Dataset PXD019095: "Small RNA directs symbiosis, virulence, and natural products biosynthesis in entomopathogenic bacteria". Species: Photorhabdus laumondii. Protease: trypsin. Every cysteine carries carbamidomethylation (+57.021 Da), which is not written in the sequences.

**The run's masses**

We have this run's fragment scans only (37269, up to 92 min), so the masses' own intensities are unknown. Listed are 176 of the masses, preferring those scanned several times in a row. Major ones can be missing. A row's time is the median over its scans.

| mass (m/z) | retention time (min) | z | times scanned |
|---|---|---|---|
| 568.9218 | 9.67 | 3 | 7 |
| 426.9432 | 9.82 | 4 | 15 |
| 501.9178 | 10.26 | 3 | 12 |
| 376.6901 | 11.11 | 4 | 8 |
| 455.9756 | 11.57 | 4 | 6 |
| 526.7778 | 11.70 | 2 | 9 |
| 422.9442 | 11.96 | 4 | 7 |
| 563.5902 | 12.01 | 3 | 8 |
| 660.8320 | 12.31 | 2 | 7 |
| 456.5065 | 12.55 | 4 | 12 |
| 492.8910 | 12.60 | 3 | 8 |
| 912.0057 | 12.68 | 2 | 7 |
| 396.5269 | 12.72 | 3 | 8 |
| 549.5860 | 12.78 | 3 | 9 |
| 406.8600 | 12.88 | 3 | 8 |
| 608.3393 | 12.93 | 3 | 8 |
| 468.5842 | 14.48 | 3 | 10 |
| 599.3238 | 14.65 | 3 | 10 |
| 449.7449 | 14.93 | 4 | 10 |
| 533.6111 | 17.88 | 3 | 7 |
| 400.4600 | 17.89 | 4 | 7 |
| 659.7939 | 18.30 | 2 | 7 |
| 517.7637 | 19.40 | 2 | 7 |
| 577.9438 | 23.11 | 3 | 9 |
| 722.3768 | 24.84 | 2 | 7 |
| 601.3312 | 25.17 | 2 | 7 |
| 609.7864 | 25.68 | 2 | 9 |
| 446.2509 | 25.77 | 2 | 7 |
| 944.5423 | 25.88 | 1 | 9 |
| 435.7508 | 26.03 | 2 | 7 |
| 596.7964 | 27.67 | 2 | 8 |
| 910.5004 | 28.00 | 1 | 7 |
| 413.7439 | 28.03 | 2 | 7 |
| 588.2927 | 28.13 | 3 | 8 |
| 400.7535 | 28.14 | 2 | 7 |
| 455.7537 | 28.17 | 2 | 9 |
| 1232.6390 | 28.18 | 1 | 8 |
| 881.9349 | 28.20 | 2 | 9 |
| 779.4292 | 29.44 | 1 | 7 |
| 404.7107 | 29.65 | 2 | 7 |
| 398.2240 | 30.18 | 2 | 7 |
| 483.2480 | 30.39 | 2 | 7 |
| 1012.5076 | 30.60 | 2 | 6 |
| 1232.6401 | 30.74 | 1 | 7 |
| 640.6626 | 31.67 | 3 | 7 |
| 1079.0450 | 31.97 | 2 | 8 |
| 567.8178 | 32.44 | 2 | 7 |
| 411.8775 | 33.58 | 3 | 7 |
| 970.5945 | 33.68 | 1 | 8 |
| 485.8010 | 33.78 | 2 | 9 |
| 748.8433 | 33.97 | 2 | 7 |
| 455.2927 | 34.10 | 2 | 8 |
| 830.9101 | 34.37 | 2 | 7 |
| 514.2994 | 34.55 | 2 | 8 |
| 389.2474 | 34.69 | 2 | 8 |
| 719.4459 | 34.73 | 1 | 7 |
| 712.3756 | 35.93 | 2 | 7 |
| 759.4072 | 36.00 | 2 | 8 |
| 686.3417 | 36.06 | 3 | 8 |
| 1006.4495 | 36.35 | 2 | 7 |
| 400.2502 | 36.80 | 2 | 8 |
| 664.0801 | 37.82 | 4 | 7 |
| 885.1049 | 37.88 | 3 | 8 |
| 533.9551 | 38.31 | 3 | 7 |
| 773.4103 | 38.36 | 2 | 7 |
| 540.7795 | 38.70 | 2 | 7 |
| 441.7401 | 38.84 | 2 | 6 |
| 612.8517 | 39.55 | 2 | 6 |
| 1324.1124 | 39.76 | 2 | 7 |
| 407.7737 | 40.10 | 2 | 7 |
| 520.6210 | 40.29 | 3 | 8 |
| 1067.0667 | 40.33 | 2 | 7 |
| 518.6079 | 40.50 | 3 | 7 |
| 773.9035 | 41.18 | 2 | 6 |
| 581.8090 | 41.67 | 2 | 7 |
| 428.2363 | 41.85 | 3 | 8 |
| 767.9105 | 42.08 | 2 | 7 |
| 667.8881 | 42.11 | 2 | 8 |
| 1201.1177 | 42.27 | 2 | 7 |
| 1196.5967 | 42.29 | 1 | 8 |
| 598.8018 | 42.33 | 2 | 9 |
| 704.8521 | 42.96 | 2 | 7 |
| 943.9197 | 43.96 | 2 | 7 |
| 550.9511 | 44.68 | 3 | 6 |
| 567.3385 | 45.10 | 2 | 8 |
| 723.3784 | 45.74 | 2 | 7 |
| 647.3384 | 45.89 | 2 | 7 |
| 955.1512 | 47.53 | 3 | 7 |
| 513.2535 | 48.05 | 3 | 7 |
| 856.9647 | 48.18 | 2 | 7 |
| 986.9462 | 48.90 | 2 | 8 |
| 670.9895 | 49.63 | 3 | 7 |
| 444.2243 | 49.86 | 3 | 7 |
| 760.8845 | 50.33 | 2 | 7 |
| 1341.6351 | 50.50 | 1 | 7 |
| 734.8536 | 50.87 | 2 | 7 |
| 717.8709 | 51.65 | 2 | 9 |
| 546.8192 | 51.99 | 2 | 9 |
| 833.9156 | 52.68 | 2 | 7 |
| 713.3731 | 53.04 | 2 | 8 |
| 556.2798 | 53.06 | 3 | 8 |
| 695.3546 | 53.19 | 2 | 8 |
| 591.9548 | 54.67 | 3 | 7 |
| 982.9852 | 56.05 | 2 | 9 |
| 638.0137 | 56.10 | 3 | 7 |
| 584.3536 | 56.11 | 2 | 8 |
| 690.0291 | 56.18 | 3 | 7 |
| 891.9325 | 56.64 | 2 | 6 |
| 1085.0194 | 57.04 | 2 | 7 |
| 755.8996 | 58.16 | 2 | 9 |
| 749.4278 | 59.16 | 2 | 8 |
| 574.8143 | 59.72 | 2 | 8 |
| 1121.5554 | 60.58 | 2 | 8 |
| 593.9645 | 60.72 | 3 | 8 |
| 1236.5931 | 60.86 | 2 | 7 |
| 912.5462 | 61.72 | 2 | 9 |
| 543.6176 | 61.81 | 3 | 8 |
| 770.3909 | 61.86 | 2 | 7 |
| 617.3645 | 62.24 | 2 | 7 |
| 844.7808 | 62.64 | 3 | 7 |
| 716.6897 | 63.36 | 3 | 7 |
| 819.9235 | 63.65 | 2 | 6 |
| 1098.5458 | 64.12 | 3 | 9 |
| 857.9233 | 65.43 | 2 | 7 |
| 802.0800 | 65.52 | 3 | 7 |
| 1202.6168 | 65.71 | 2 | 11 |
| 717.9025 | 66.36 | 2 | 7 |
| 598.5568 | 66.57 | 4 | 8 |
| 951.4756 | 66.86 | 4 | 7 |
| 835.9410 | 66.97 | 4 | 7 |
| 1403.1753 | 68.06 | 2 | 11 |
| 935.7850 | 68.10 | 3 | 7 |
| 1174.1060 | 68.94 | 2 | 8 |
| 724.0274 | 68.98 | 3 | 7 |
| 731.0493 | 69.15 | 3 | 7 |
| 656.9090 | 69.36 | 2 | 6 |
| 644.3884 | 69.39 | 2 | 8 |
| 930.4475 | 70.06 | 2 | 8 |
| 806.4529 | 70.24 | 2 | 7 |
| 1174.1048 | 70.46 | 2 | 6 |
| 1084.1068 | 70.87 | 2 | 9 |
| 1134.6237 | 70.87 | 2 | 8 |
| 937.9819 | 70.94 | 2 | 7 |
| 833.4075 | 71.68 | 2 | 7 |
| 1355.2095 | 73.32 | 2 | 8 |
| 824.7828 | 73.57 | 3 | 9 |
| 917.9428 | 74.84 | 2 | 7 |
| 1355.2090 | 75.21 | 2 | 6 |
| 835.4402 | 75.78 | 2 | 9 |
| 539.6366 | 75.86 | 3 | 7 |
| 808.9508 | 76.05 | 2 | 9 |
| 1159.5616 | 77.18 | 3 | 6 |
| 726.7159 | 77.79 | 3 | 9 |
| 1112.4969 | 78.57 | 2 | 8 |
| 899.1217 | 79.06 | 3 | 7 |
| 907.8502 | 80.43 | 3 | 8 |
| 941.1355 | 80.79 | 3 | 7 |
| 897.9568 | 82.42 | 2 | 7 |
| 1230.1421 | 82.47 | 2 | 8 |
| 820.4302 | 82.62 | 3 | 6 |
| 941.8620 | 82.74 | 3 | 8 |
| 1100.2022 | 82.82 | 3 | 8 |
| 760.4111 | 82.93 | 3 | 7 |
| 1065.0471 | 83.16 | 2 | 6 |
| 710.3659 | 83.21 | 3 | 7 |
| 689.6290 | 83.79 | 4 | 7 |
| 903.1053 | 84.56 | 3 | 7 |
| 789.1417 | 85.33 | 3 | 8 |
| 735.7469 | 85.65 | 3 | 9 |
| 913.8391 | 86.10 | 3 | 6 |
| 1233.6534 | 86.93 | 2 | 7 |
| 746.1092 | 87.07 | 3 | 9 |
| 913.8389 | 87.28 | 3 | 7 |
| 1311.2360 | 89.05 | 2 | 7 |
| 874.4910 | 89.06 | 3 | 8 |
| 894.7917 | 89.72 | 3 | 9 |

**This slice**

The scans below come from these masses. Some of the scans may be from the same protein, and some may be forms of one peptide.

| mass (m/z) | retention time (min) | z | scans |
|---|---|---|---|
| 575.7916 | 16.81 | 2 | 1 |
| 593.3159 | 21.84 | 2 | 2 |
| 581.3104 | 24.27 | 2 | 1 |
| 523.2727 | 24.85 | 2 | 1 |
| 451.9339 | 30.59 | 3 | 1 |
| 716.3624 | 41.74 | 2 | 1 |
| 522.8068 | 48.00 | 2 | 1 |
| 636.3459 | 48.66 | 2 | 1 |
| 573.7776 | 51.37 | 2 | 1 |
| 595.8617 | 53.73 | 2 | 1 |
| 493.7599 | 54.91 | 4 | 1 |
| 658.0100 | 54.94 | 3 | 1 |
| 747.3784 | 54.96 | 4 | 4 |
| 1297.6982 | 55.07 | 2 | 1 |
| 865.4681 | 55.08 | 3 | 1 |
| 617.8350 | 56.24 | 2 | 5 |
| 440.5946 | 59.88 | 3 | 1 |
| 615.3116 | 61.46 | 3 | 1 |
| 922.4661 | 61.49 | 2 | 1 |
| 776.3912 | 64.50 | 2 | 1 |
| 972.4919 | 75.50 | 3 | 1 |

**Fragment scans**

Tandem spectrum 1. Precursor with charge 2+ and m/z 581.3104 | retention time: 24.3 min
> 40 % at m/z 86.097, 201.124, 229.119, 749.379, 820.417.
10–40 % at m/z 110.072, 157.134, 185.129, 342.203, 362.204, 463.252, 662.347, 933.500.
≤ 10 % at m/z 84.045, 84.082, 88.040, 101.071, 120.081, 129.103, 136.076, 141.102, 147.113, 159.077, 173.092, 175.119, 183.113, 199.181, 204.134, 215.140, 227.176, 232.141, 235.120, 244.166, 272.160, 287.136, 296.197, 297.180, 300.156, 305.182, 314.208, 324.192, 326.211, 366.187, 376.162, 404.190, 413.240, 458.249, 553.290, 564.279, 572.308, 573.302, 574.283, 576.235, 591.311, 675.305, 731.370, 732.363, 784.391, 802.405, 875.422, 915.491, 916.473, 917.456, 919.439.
Annotated peaks: immonium Q-NH3 84.045, immonium K-NH3 84.082, immonium L/I 86.097, a1+ 88.040, immonium Q 101.071, y1-H2O+ 129.103, y1+ 147.113, int(LA-CO) 157.134, int(AS) 159.077, int(LA) 185.129, int(LL-CO) 199.181, a2+ 201.124, y2+ 204.134, int(LL) 227.176, b2+ 229.119, int(LAS) 272.160, int(SAQ) 287.136, y3+ 305.182, a3+ 314.208, b3-H2O+ 324.192, b3+ 342.203, y4+ 362.204, y8-H2O++ 366.187, b4+ 413.240, y10-H2O++ 458.249, y5+ 463.252, prec-H2O++ 572.308, y6-H2O+ 573.302, y6-NH3+ 574.283, y6+ 591.311, y7+ 662.347, y8-H2O+ 731.370, y8-H2O+ iso1 732.363, y8+ 749.379, y9-H2O+ 802.405, y9+ 820.417, y10-H2O+ 915.491, y10-NH3+ 916.473, y10+ 933.500
Match: DLLASAQTGTGK, 99%

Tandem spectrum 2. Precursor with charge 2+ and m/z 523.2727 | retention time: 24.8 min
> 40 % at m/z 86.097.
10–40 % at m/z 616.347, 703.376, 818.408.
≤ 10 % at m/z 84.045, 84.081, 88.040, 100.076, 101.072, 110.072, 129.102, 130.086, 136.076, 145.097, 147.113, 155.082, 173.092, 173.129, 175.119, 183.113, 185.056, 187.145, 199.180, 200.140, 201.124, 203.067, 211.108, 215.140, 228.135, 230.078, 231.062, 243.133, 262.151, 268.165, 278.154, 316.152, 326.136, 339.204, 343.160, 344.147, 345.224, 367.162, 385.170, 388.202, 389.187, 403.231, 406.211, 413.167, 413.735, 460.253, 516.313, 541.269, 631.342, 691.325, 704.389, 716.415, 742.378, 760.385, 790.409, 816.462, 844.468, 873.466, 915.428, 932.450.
Annotated peaks: immonium Q-NH3 84.045, immonium K-NH3 84.081, immonium L/I 86.097, immonium D 88.040, immonium Q 101.072, y1-H2O+ 129.102, y1-NH3+ 130.086, y1+ 147.113, int(DS-H2O) 185.056, a2+ 200.140, int(DS) 203.067, b2-NH3+ 211.108, b2+ 228.135, int(ND) 230.078, y2+ 278.154, b3-NH3+ 326.136, int(PIQ) 339.204, b3+ 343.160, y3-H2O+ 388.202, y3-NH3+ 389.187, y3+ 406.211, b4-NH3+ 413.167, y5+ 616.347, y6+ 703.376, y6+ iso1 704.389, y7+ 818.408, y8-NH3+ 915.428, y8+ 932.450
Match: LNDSPIQMK, 99%
Probable second peptide in the scan: ATLEDLGQAK (2+), giving b2+ 173.092, y4+ 403.231, y5+ 516.313, y6+ 631.342, y7+ 760.385, y8+ 873.466

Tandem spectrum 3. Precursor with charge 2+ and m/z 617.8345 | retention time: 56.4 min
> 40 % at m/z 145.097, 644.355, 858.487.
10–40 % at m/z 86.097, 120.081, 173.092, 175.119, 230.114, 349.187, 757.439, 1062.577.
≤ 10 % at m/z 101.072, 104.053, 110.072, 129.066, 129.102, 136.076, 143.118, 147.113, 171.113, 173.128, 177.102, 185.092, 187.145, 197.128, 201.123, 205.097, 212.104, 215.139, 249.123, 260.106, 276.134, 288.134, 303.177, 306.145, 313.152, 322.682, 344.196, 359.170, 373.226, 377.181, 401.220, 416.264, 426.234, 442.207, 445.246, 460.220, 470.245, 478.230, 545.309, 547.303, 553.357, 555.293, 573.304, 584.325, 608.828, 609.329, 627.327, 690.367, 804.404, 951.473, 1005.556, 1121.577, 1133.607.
Annotated peaks: immonium L/I 86.097, immonium Q 101.072, immonium M 104.053, immonium F 120.081, int(AG) 129.066, a2+ 145.097, b2+ 173.092, y1+ 175.119, int(GF-CO) 177.102, int(TL-CO) 187.145, int(TL-H2O) 197.128, int(GF) 205.097, b3-H2O+ 212.104, int(TL) 215.139, b3+ 230.114, int(FT) 249.123, int(AGF) 276.134, int(GFT-H2O) 288.134, y2+ 303.177, int(GFT) 306.145, y5++ 322.682, a4+ 349.187, b4-H2O+ 359.170, b4+ 377.181, y3+ 416.264, b5-H2O+ 460.220, int(PMLQ) 470.245, b5+ 478.230, y4+ 547.303, b6-H2O+ 573.304, prec-H2O++ 608.828, prec-H2O++ iso1 609.329, y5-NH3+ 627.327, y5+ 644.355, y6+ 757.439, y7+ 858.487, y8+ 1005.556, y9+ 1062.577, y10+ 1133.607
Match: TAGFTLPMLQR, 99%
Probable second peptide in the scan: LGIFNECLIR (2+), giving b2+ 171.113, b5+ 545.309, y5+ 690.367, y6+ 804.404, y7+ 951.473, y9+ 1121.577

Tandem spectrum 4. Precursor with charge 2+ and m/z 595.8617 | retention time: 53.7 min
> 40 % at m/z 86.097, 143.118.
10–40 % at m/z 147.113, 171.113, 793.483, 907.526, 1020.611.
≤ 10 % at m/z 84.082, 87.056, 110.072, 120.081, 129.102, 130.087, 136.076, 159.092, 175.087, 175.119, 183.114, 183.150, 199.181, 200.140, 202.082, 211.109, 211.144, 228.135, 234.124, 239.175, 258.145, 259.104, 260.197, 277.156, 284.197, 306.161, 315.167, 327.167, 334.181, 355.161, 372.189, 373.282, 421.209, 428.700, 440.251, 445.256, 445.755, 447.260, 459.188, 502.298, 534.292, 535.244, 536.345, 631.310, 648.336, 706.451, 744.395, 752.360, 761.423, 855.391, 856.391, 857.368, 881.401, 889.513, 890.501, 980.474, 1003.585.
Annotated peaks: immonium K-NH3 84.082, immonium L/I 86.097, immonium N 87.056, y1-H2O+ 129.102, y1-NH3+ 130.087, immonium Y 136.076, a2+ 143.118, y1+ 147.113, b2+ 171.113, int(IN-CO) 200.140, int(NS) 202.082, int(IN) 228.135, int(SGI) 258.145, int(NSG) 259.104, y2+ 260.197, int(IY) 277.156, b3+ 284.197, int(INS) 315.167, int(GIY) 334.181, int(INSG) 372.189, y3+ 373.282, int(SGIY) 421.209, y8-NH3++ 445.755, int(GIYL) 447.260, y9-NH3++ 502.298, y4+ 536.345, y6+ 706.451, y7+ 793.483, y8-H2O+ 889.513, y8-NH3+ 890.501, y8+ 907.526, y9-NH3+ 1003.585, y9+ 1020.611
Match: GIINSGIYLIK, 99%

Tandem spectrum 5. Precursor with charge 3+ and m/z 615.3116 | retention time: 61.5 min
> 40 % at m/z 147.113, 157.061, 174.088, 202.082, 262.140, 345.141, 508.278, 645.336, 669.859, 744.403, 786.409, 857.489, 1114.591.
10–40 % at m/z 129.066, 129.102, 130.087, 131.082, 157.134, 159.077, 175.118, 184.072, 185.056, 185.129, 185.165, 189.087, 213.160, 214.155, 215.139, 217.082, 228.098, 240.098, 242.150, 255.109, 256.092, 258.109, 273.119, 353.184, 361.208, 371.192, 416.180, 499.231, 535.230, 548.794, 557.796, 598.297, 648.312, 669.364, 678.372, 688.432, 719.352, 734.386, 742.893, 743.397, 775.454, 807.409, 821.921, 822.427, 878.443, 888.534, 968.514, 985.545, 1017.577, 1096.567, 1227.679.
Annotated peaks: y1-H2O+ 129.102, y1-NH3+ 130.087, int(SA-CO) 131.082, y1+ 147.113, int(SA) 159.077, a2+ 174.088, b2-H2O+ 184.072, b2-NH3+ 185.056, int(LV-CO) 185.165, int(SE-CO) 189.087, b2+ 202.082, int(LV) 213.160, int(QI-CO) 214.155, int(SE) 217.082, int(EQ-H2O) 240.098, int(QI) 242.150, b3-H2O+ 255.109, b3-NH3+ 256.092, int(EQ) 258.109, y2+ 262.140, b3+ 273.119, int(SEQ) 345.141, int(EQI-H2O) 353.184, y3+ 361.208, int(EQI) 371.192, int(ASEQ) 416.180, int(HFVD) 499.231, y4+ 508.278, y9-H2O++ 548.794, y9++ 557.796, y5+ 645.336, y11-H2O++ 669.364, y11-NH3++ 669.859, y11++ 678.372, y12-NH3++ 734.386, y12++ 742.893, y12++ iso1 743.397, y6+ 744.403, y13++ 786.409, y14++ 821.921, y14++ iso1 822.427, y7+ 857.489, y8-NH3+ 968.514, y8+ 985.545, y9-H2O+ 1096.567, y9+ 1114.591, y10+ 1227.679
Match: NSASEQIEQLVHFVDK, 99%

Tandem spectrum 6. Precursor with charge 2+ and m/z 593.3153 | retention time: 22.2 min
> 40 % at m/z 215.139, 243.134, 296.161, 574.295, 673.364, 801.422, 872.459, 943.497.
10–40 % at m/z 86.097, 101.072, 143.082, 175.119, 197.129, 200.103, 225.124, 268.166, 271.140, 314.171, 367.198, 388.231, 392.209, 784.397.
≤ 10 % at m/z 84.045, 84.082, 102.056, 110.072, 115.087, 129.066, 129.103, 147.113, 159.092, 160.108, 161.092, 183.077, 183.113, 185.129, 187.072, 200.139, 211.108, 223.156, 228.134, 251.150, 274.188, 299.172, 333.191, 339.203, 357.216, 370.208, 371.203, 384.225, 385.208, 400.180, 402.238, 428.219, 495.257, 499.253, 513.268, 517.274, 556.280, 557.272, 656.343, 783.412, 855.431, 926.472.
Annotated peaks: immonium E-H2O 84.045, immonium L/I 86.097, immonium Q 101.072, a1+ 102.056, int(AA-CO) 115.087, int(AA) 143.082, y1+ 175.119, int(LA) 185.129, int(GE) 187.072, int(AQ) 200.103, int(QV-CO) 200.139, a2+ 215.139, b2-H2O+ 225.124, int(QV) 228.134, b2+ 243.134, int(AAQ) 271.140, y2+ 274.188, b3-H2O+ 296.161, int(AQV) 299.172, b3+ 314.171, a4+ 357.216, b4-H2O+ 367.198, int(AAQV) 370.208, y3-NH3+ 371.203, int(LAAQ) 384.225, b4+ 385.208, y3+ 388.231, y7-H2O++ 392.209, int(VGEN) 400.180, y8-NH3++ 428.219, b5-H2O+ 495.257, b5+ 513.268, y4+ 517.274, y5-H2O+ 556.280, y5-NH3+ 557.272, y5+ 574.295, y6-NH3+ 656.343, y6+ 673.364, y7-H2O+ 783.412, y7-NH3+ 784.397, y7+ 801.422, y8-NH3+ 855.431, y8+ 872.459, y9-NH3+ 926.472, y9+ 943.497
Match: ELAAQVGENVR, 99%

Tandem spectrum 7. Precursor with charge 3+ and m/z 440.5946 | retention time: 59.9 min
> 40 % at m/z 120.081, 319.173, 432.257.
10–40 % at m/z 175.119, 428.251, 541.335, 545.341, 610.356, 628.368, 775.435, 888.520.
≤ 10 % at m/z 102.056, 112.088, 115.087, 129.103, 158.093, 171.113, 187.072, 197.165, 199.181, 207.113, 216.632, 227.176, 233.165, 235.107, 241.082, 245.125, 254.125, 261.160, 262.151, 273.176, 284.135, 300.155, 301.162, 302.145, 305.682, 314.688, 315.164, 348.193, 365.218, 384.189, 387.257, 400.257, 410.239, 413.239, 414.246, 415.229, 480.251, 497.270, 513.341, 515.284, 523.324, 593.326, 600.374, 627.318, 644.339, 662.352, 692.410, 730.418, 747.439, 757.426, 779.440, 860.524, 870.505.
Annotated peaks: immonium E 102.056, immonium R-NH3 112.088, immonium F 120.081, int(IG) 171.113, y1+ 175.119, int(GE) 187.072, int(LL-CO) 199.181, int(SF-CO) 207.113, y4++ 216.632, int(LL) 227.176, int(FL-CO) 233.165, int(SF) 235.107, y2-NH3+ 245.125, int(FL) 261.160, y2+ 262.151, y5++ 273.176, int(GEL) 300.155, y3-H2O+ 301.162, y3-NH3+ 302.145, b6-H2O++ 305.682, b6++ 314.688, b3+ 315.164, y3+ 319.173, int(LSF) 348.193, a4+ 400.257, b4-H2O+ 410.239, int(GELL) 413.239, y4-H2O+ 414.246, y4-NH3+ 415.229, b4+ 428.251, y4+ 432.257, a5+ 513.341, b5-H2O+ 523.324, b5+ 541.335, y5+ 545.341, a6+ 600.374, b6-H2O+ 610.356, b6+ 628.368, y6+ 692.410, a7+ 747.439, b7-H2O+ 757.426, b7+ 775.435, y7+ 779.440, a8+ 860.524, b8-H2O+ 870.505, b8+ 888.520
Match: KGELLSFLIGSR, 99%

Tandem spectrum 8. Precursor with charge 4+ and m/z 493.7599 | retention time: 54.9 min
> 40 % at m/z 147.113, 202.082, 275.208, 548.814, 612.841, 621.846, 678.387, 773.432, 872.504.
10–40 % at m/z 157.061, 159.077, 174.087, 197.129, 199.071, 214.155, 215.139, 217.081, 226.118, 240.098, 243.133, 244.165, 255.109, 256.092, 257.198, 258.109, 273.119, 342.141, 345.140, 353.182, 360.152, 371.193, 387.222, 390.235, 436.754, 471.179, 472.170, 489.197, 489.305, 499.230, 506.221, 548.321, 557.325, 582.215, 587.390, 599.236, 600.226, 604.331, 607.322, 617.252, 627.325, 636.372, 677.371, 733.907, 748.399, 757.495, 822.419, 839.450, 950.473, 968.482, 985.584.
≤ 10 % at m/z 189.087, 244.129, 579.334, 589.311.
Against scan 5, the neutral mass is about 128.10 Da heavier. Recurring here: that scan's b2+, b3+ and y1+. Moved by the same mass: that scan's y2+ to 390.235 (y3+ here), y3+ to 489.305 (y4+ here), y4+ to 636.372 (y5+ here), y5+ to 773.432 (y6+ here), y6+ to 872.504 (y7+ here).
Annotated peaks: y1+ 147.113, int(SA) 159.077, a2+ 174.087, int(SE-CO) 189.087, int(SE-H2O) 199.071, b2+ 202.082, int(IE-CO) 215.139, int(SE) 217.081, int(EQ-H2O) 240.098, int(IE) 243.133, int(DK) 244.129, b3-H2O+ 255.109, b3-NH3+ 256.092, y2-H2O+ 257.198, int(EQ) 258.109, b3+ 273.119, y2+ 275.208, b4-H2O+ 342.141, int(SEQ) 345.140, int(EQI-H2O) 353.182, b4+ 360.152, int(EQI) 371.193, y6++ 387.222, y3+ 390.235, y7++ 436.754, b5-H2O+ 471.179, b5-NH3+ 472.170, b5+ 489.197, y4+ 489.305, int(HFVD) 499.230, y9-H2O++ 548.321, y9-NH3++ 548.814, y9++ 557.325, b6-NH3+ 600.226, y10-H2O++ 612.841, b6+ 617.252, y10++ 621.846, y5+ 636.372, y11++ 678.387, y12-NH3++ 733.907, y6+ 773.432, y7+ 872.504, y8+ 985.584
Match: NSASEQIEQLVHFVDKK, 99%

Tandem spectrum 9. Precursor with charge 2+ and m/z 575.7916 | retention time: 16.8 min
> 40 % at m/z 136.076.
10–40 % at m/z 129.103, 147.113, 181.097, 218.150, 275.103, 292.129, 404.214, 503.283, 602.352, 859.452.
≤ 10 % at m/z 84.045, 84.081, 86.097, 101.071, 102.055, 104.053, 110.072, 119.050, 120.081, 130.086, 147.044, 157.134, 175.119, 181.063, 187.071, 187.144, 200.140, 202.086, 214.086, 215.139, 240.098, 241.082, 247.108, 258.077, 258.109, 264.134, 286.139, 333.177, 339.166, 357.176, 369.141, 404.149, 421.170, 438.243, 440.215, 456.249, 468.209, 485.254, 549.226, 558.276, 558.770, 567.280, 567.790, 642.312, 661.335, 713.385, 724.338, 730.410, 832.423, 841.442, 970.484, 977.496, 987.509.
Annotated peaks: immonium E-H2O 84.045, immonium K-NH3 84.081, immonium Q 101.071, immonium E 102.055, y1-H2O+ 129.103, y1-NH3+ 130.086, immonium Y 136.076, y1+ 147.113, int(AD) 187.071, y2-H2O+ 200.140, y2+ 218.150, int(QE-H2O) 240.098, int(QE) 258.109, a2+ 264.134, b2-NH3+ 275.103, int(VAD) 286.139, b2+ 292.129, y3+ 333.177, int(EQV-H2O) 339.166, int(EQV) 357.176, b3-NH3+ 404.149, y4+ 404.214, b3+ 421.170, int(EQVV) 456.249, y5+ 503.283, b4+ 549.226, prec-NH3++ 567.280, prec-NH3++ iso1 567.790, y6+ 602.352, y7-NH3+ 713.385, y7+ 730.410, y8-H2O+ 841.442, y8+ 859.452, y9-NH3+ 970.484, y9+ 987.509
Match: YQEQVVADAK, 99%

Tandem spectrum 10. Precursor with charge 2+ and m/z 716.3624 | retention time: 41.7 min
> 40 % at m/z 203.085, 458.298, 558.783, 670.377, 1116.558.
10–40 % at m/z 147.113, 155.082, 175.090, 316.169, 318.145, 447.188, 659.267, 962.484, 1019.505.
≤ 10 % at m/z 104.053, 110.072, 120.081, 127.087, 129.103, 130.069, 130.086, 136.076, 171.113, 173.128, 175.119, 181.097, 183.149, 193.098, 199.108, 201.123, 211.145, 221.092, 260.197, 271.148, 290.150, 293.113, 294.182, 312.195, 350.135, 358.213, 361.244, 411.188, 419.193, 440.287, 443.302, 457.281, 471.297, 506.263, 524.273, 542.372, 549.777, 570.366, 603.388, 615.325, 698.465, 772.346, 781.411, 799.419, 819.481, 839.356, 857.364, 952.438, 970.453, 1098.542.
Annotated peaks: immonium M 104.053, int(PG-CO) 127.087, y1-H2O+ 129.103, y1-NH3+ 130.086, immonium Y 136.076, y1+ 147.113, int(PG) 155.082, int(PT-CO) 171.113, a2+ 175.090, int(PT-H2O) 181.097, int(IP-CO) 183.149, int(GY-CO) 193.098, int(PT) 199.108, b2+ 203.085, int(IP) 211.145, int(GY) 221.092, y2+ 260.197, int(YE) 293.113, int(PTI-H2O) 294.182, int(PTI) 312.195, b3+ 316.169, int(PGY) 318.145, int(GYE) 350.135, y3+ 361.244, int(PDPT) 411.188, y4-H2O+ 440.287, int(PGYE) 447.188, y4+ 458.298, int(PDPTI) 524.273, y10-H2O++ 549.777, y10++ 558.783, y11++ 615.325, int(PGYEPD) 659.267, y6+ 670.377, y7-H2O+ 781.411, y7+ 799.419, y8+ 962.484, y9+ 1019.505, y10-H2O+ 1098.542, y10+ 1116.558
Match: MAIPGYEPDPTIK, 99%

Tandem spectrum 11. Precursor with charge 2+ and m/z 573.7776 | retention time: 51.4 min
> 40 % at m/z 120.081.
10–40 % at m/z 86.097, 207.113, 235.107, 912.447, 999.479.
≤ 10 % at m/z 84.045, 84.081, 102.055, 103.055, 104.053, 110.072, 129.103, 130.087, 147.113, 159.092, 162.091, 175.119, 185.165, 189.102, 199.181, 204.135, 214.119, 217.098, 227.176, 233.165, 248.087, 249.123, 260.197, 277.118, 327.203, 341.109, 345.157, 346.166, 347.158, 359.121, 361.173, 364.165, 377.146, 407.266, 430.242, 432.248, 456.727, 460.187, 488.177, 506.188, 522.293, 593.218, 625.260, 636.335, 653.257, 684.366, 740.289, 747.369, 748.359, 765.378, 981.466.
Annotated peaks: immonium E-H2O 84.045, immonium K-NH3 84.081, immonium L/I 86.097, immonium E 102.055, immonium F 120.081, y1-H2O+ 129.103, y1-NH3+ 130.087, y1+ 147.113, a2+ 207.113, b2-H2O+ 217.098, b2+ 235.107, int(FE-CO) 249.123, y2+ 260.197, int(FE) 277.118, int(END-H2O) 341.109, int(END) 359.121, b3-H2O+ 364.165, int(NDF) 377.146, y3+ 407.266, y7++ 456.727, int(FEND) 506.188, y4+ 522.293, b5+ 625.260, y5+ 636.335, b6+ 740.289, y6-H2O+ 747.369, y6+ 765.378, y7+ 912.447, y8-H2O+ 981.466, y8+ 999.479
Match: FSFENDFIK, 99%

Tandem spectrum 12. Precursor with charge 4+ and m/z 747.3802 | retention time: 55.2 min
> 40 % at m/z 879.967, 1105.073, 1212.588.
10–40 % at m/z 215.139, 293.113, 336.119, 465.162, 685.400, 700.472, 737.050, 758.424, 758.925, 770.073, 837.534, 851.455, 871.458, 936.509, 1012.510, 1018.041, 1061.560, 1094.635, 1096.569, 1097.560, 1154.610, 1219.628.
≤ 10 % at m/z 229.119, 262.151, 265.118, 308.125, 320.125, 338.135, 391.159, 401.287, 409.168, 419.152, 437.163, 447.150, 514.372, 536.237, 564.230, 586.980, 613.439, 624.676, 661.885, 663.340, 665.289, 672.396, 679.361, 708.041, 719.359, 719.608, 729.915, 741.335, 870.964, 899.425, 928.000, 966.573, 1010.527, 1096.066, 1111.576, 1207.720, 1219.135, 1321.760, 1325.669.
Annotated peaks: -
Match: no peptide assigned

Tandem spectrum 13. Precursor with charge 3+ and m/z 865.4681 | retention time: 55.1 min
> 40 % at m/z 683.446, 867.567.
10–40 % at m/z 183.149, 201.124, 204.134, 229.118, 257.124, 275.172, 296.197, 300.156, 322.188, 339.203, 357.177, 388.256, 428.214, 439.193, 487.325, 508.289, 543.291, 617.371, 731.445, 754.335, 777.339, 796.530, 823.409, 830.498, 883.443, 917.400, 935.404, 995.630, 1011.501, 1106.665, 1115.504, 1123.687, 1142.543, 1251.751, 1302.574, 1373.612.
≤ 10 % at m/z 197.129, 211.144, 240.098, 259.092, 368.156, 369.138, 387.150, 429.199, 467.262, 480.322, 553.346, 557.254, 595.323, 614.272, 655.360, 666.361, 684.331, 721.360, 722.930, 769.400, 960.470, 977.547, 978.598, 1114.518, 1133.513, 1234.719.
Annotated peaks: int(PI-CO) 183.149, int(PV) 197.129, y2+ 204.134, int(PI) 211.144, int(QQ) 257.124, int(EE) 259.092, y3+ 275.172, int(PVV) 296.197, b3+ 300.156, int(PIQ) 339.203, int(EEQ-H2O) 369.138, int(EEQ) 387.150, y4+ 388.256, b4+ 429.199, int(PIQQ) 467.262, int(PVVLA) 480.322, y5+ 487.325, b5+ 557.254, int(PIQQQ) 595.323, int(PIQQQA) 666.361, y7+ 683.446, y14-NH3++ 722.930, y14++ 731.445, b7+ 777.339, y8+ 796.530, y16++ 830.498, y9+ 867.567, b9-H2O+ 917.400, b9+ 935.404, y10-NH3+ 978.598, y10+ 995.630, y11-NH3+ 1106.665, b11-H2O+ 1115.504, y11+ 1123.687, b11+ 1133.513, y12-NH3+ 1234.719, y12+ 1251.751
Match: AVEEQGYSAPTPIQQQAIPVVLAGK, 99%
Probable second peptide in the scan: DLQACMQNNFSVFR (2+), giving b2+ 229.118, y2+ 322.188, b3+ 357.177, b4+ 428.214, y4+ 508.289, y5+ 655.360, y6+ 769.400, y7+ 883.443, y8+ 1011.501, y9+ 1142.543, y10+ 1302.574, y11+ 1373.612

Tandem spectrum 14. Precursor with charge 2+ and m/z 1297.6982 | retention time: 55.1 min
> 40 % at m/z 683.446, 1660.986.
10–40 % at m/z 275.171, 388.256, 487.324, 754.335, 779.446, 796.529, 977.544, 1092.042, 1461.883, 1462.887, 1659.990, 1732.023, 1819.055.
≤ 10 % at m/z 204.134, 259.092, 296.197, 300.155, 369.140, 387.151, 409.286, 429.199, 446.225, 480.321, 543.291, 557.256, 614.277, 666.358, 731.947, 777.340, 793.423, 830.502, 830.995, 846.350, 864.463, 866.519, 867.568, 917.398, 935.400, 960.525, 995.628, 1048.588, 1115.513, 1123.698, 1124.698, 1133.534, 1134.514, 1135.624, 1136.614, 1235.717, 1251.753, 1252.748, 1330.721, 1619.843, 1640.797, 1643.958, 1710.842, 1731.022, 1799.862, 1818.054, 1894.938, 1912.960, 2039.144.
The same neutral mass as scan 13, at another charge and at about the same time. Shared peaks include scan 13's y4+, y5+, y7+, y8+, y9+, y10+, y12+ and y16++.
Annotated peaks: y2+ 204.134, int(EE) 259.092, y3+ 275.171, int(PVV) 296.197, b3+ 300.155, int(EEQ-H2O) 369.140, int(EEQ) 387.151, y4+ 388.256, int(IPVV) 409.286, b4+ 429.199, int(PVVLA) 480.321, y5+ 487.324, b5+ 557.256, b6+ 614.277, int(PIQQQA) 666.358, y7+ 683.446, b7+ 777.340, y8+ 796.529, y16++ 830.502, y9+ 867.568, b9-H2O+ 917.398, y10+ 995.628, b11-H2O+ 1115.513, y12+ 1251.753, y12+ iso1 1252.748, y14+ 1461.883, y14+ iso1 1462.887, y16+ 1659.990, y17+ 1731.022, y18+ 1818.054, b18-NH3+ 1894.938
Match: AVEEQGYSAPTPIQQQAIPVVLAGK, 99%

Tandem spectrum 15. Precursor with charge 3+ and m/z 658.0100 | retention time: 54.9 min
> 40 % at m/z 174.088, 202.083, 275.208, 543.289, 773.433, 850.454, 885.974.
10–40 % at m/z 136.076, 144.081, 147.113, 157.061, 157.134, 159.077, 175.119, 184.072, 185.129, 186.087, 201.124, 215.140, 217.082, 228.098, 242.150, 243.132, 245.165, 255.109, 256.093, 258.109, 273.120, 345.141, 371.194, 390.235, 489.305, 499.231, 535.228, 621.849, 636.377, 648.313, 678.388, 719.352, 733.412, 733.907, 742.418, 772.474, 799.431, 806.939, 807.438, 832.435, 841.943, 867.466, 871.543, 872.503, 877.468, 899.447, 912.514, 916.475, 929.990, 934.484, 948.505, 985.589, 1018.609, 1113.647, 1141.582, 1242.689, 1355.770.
The same neutral mass as scan 8, at another charge and at about the same time. Recurring here: that scan's y3+, y4+, y5+, y6+, y7+, y8+, y10++ and y11++.
Annotated peaks: y1+ 147.113, int(SA) 159.077, a2+ 174.088, b2-H2O+ 184.072, b2+ 202.083, int(IE-CO) 215.140, int(SE) 217.082, int(QI) 242.150, int(IE) 243.132, b3-H2O+ 255.109, b3-NH3+ 256.093, int(EQ) 258.109, b3+ 273.120, y2+ 275.208, int(SEQ) 345.141, int(EQI) 371.194, y3+ 390.235, y4+ 489.305, int(HFVD) 499.231, y10++ 621.849, y5+ 636.377, y11++ 678.388, y12-H2O++ 733.412, y12-NH3++ 733.907, y12++ 742.418, y6+ 773.433, y13++ 806.939, y13++ iso1 807.438, y14-NH3++ 841.943, y14++ 850.454, y7+ 872.503, y15-NH3++ 877.468, y15++ 885.974, y8+ 985.589, y9+ 1113.647, y10+ 1242.689, y11+ 1355.770
Match: NSASEQIEQLVHFVDKK, 99%

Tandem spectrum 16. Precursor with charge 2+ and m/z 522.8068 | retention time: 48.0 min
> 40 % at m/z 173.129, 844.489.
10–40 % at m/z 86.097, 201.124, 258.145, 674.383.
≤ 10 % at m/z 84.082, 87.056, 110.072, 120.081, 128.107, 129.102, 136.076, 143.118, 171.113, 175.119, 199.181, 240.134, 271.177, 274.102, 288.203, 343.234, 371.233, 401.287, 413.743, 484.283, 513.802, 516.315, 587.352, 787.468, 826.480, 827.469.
Annotated peaks: immonium L/I 86.097, int(LG-CO) 143.118, int(LG) 171.113, a2+ 173.129, y1+ 175.119, b2+ 201.124, b3-H2O+ 240.134, b3+ 258.145, y2-NH3+ 271.177, int(SAD) 274.102, y2+ 288.203, a4+ 343.234, b4+ 371.233, y3+ 401.287, y8-H2O++ 413.743, prec-H2O++ 513.802, y4+ 516.315, y5+ 587.352, y6+ 674.383, y7+ 787.468, y8-H2O+ 826.480, y8-NH3+ 827.469, y8+ 844.489
Match: SLGLSADILR, 99%

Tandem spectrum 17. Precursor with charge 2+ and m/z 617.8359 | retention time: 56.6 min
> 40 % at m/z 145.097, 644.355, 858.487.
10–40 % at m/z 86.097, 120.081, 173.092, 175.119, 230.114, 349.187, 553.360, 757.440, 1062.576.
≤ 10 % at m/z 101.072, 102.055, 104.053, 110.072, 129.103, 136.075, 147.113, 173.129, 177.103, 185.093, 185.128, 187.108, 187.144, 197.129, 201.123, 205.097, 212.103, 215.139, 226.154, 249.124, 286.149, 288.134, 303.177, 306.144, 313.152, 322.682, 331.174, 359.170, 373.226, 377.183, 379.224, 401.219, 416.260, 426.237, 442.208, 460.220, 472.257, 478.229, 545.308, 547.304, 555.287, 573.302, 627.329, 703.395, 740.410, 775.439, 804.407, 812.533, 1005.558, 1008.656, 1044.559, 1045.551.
Same precursor as scan 3 and at about the same time. The peaks in common include that scan's y3+, y4+, y5+, y5++, y6+, y7+, y8+ and y9+.
Annotated peaks: immonium L/I 86.097, immonium Q 101.072, immonium M 104.053, immonium F 120.081, a2+ 145.097, b2+ 173.092, y1+ 175.119, int(GF-CO) 177.103, int(TL-CO) 187.144, int(TL-H2O) 197.129, int(GF) 205.097, b3-H2O+ 212.103, int(TL) 215.139, b3+ 230.114, int(FT) 249.124, y2-NH3+ 286.149, int(GFT-H2O) 288.134, y2+ 303.177, int(GFT) 306.144, y5++ 322.682, a4+ 349.187, b4-H2O+ 359.170, b4+ 377.183, y6++ 379.224, y3+ 416.260, b5-H2O+ 460.220, b5+ 478.229, y4+ 547.304, b6-H2O+ 573.302, y5-NH3+ 627.329, y5+ 644.355, y6-NH3+ 740.410, y6+ 757.440, y7+ 858.487, y8+ 1005.558, y9-H2O+ 1044.559, y9-NH3+ 1045.551, y9+ 1062.576
Match: TAGFTLPMLQR, 99%

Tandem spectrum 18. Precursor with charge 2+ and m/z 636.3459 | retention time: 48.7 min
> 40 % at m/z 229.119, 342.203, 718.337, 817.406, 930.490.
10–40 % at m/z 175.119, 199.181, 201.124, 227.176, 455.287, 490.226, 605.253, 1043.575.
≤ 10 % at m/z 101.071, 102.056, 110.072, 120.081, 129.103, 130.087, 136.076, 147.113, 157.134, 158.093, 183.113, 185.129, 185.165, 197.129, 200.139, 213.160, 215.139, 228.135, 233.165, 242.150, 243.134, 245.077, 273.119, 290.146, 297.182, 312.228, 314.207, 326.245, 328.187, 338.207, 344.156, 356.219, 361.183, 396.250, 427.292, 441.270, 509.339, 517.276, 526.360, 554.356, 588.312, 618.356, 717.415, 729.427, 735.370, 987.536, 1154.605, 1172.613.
Annotated peaks: immonium E 102.056, y1-NH3+ 158.093, y1+ 175.119, int(LV-CO) 185.165, int(IL-CO) 199.181, a2+ 201.124, int(LV) 213.160, int(EI-CO) 215.139, int(IL) 227.176, b2+ 229.119, int(EI) 243.134, int(DE) 245.077, y2-NH3+ 273.119, y2+ 290.146, a3+ 314.207, int(ILV) 326.245, int(VLD) 328.187, int(EIL-H2O) 338.207, b3+ 342.203, y3-NH3+ 344.156, int(EIL) 356.219, y3+ 361.183, a4+ 427.292, int(LVLD) 441.270, b4+ 455.287, y4+ 490.226, a5+ 526.360, b5+ 554.356, y5+ 605.253, y6+ 718.337, y7+ 817.406, y8+ 930.490, y9+ 1043.575, y10-H2O+ 1154.605, y10+ 1172.613
Match: VEILVLDEADR, 99%

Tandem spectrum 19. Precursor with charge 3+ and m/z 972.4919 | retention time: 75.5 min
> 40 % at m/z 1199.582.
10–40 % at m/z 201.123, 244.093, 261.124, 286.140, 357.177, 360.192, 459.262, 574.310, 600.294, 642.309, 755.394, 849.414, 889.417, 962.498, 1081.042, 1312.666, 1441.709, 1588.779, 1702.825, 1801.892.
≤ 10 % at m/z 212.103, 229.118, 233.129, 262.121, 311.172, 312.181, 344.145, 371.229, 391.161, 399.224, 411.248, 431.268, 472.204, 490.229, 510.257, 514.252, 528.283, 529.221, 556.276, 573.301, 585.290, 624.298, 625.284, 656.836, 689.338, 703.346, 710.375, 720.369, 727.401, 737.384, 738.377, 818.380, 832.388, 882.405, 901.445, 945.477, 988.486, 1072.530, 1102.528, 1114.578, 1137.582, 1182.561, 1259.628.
Annotated peaks: int(LD-CO) 201.123, int(PN) 212.103, int(LD) 229.118, int(PY-CO) 233.129, int(DQ) 244.093, int(PY) 261.124, int(NF) 262.121, b3+ 286.140, int(PNV) 311.172, y2+ 312.181, int(DID) 344.145, int(IDQ) 357.177, int(PYV) 360.192, a4+ 371.229, int(NFE) 391.161, b4+ 399.224, y3+ 411.248, int(PYVV) 459.262, int(DIDQ) 472.204, int(VNFE) 490.229, b5+ 514.252, int(PYVVN) 573.301, y4+ 574.310, y10++ 600.294, b6-H2O+ 624.298, b6-NH3+ 625.284, b6+ 642.309, y11++ 656.836, y5+ 689.338, int(PYVVNF) 720.369, a7+ 727.401, b7-H2O+ 737.384, b7+ 755.394, y6+ 818.380, y7+ 889.417, y15++ 901.445, y8+ 988.486, y18-NH3++ 1072.530, y18++ 1081.042, y9+ 1102.528, b10+ 1114.578, y19++ 1137.582, y10-NH3+ 1182.561, y10+ 1199.582, y11+ 1312.666, y12+ 1441.709, y13+ 1588.779, y14+ 1702.825, y15+ 1801.892
Match: GLDIDQLPYVVNFELPNVAEDYVHR, 99%

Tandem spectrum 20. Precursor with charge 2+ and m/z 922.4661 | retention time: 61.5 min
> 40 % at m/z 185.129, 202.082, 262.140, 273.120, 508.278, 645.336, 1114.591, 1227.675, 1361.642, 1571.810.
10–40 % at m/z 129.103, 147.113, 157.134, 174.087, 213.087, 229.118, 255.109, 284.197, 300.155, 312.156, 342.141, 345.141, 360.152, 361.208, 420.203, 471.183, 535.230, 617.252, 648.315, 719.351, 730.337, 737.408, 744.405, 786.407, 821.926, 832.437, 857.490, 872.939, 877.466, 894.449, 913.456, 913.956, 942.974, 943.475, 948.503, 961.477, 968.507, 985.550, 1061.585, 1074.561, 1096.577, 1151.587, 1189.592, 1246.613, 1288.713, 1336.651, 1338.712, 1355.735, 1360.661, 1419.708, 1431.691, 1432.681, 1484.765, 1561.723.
Same neutral mass as scan 5, at another charge and at about the same time. Shared peaks include that scan's y5+, y6+, y7+, y8+, y9+, y10+, y13++ and y14++.
Annotated peaks: y1-H2O+ 129.103, y1+ 147.113, a2+ 174.087, b2+ 202.082, b3-H2O+ 255.109, y2+ 262.140, b3+ 273.120, b4-H2O+ 342.141, int(SEQ) 345.141, b4+ 360.152, y3+ 361.208, b5-H2O+ 471.183, y4+ 508.278, b6+ 617.252, y5+ 645.336, b7+ 730.337, y6+ 744.405, y13++ 786.407, y14++ 821.926, y7+ 857.490, prec-H2O++ 913.456, prec-NH3++ 913.956, y8+ 985.550, y9-H2O+ 1096.577, y9+ 1114.591, y10+ 1227.675, b12+ 1336.651, y11-NH3+ 1338.712, y11+ 1355.735, y12+ 1484.765, y13+ 1571.810
Match: NSASEQIEQLVHFVDK, 99%

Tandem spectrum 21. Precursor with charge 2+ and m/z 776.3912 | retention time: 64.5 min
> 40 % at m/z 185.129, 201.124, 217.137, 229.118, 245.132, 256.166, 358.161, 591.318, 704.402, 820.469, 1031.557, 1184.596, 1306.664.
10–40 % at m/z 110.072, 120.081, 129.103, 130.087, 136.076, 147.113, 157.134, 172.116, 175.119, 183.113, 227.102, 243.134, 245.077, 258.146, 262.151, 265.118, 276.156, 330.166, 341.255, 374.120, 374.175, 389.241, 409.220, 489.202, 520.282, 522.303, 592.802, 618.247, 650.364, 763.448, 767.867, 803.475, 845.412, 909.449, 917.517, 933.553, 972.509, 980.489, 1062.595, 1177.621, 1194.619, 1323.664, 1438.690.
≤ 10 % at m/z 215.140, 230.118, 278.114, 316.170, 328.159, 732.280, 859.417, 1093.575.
Annotated peaks: y1-H2O+ 129.103, y1-NH3+ 130.087, immonium Y 136.076, y1+ 147.113, int(LA-CO) 157.134, int(LA) 185.129, a2+ 201.124, int(LE-CO) 215.140, int(ML-CO) 217.137, b2+ 229.118, b2+ iso1 230.118, int(LE) 243.134, int(DE) 245.077, int(ML) 245.132, y2-H2O+ 258.146, y2+ 276.156, int(YN) 278.114, int(LAM) 316.170, int(NNV) 328.159, a3+ 330.166, b3+ 358.161, int(MLE) 374.175, y3+ 389.241, y4+ 520.282, y5+ 591.318, b5-NH3+ 618.247, y6+ 704.402, b6-NH3+ 732.280, y7+ 803.475, y8+ 917.517, y9+ 1031.557, y10+ 1194.619, y11+ 1323.664, y12+ 1438.690
Match: LDEYNNVLAMLEK, 99%

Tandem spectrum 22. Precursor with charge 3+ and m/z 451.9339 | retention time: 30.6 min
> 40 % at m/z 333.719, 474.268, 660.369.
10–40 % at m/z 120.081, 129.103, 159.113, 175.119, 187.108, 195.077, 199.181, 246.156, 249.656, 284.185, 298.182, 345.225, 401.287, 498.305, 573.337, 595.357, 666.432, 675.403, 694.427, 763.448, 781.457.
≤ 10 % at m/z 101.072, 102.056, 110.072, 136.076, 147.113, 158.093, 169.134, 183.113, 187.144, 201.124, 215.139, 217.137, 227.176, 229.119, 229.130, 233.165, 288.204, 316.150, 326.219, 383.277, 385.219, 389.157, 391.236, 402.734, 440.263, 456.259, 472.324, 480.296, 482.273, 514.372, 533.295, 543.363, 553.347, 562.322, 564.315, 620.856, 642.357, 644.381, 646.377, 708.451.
Annotated peaks: immonium E 102.056, y1-NH3+ 158.093, int(VS-CO) 159.113, y1+ 175.119, int(VS) 187.108, a2+ 199.181, int(VE-CO) 201.124, b2+ 227.176, int(VE) 229.119, y2-NH3+ 229.130, y2+ 246.156, b4++ 249.656, b5++ 298.182, int(SVE) 316.150, y3+ 345.225, b3+ 383.277, int(LRD) 385.219, b7++ 391.236, y4-H2O+ 456.259, y4+ 474.268, b4-H2O+ 480.296, int(LRDP) 482.273, b4+ 498.305, y10++ 564.315, y5+ 573.337, b5+ 595.357, y11++ 620.856, y6-H2O+ 642.357, y6+ 660.369, a6+ 666.432, b6+ 694.427, b7-H2O+ 763.448, b7+ 781.457
Match: LLRDPVSVEVAR, 99%

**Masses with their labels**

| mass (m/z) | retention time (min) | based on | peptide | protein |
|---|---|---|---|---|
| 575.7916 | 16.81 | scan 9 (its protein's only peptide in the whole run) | YQEQVVADAK | lptF (rests on one peptide) |
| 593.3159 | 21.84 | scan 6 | ELAAQVGENVR | rhlE |
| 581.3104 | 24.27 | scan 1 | DLLASAQTGTGK | rhlE |
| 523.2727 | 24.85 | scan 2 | LNDSPIQMK | rhlE |
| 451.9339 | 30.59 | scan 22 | LLRDPVSVEVAR | rhlE |
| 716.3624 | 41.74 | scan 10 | MAIPGYEPDPTIK | rhlE |
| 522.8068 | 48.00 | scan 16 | SLGLSADILR | rhlE |
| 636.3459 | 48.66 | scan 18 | VEILVLDEADR | rhlE |
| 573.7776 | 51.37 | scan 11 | FSFENDFIK | NTP transferase domain-containing protein (A0A6L9JPJ0) |
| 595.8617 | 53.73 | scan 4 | GIINSGIYLIK | NTP transferase domain-containing protein (A0A6L9JPJ0) |
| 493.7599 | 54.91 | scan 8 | NSASEQIEQLVHFVDKK | rhlE |
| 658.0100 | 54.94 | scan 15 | NSASEQIEQLVHFVDKK | rhlE |
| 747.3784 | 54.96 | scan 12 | unknown | - |
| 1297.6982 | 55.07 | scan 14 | AVEEQGYSAPTPIQQQAIPVVLAGK | rhlE |
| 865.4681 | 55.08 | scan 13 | AVEEQGYSAPTPIQQQAIPVVLAGK | rhlE |
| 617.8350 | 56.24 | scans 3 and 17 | TAGFTLPMLQR | rhlE |
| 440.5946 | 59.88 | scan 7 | KGELLSFLIGSR | rhlE |
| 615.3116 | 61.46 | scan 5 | NSASEQIEQLVHFVDK | rhlE |
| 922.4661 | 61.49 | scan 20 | NSASEQIEQLVHFVDK | rhlE |
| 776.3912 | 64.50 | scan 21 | LDEYNNVLAMLEK | NTP transferase domain-containing protein (A0A6L9JPJ0) |
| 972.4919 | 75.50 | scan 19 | GLDIDQLPYVVNFELPNVAEDYVHR | rhlE |

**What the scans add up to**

- Scans 1, 2, 3, 5, 6, 7, 8, 10, 13, 14, 15, 16, 17, 18, 19, 20 and 22: 13 peptides of ATP-dependent RNA helicase RhlE (rhlE, A0A6L9JL54). These scans cover residues 5-71, 86-96, 150-160, 201-212, 214-230, 232-243, 308-332 and 371-383 of its 428 residues.
- Scans 4, 11 and 21: 3 peptides of NTP transferase domain-containing protein (GPY51_07140, A0A6L9JPJ0). These scans cover residues 145-157, 163-173 and 185-193 of its 225 residues.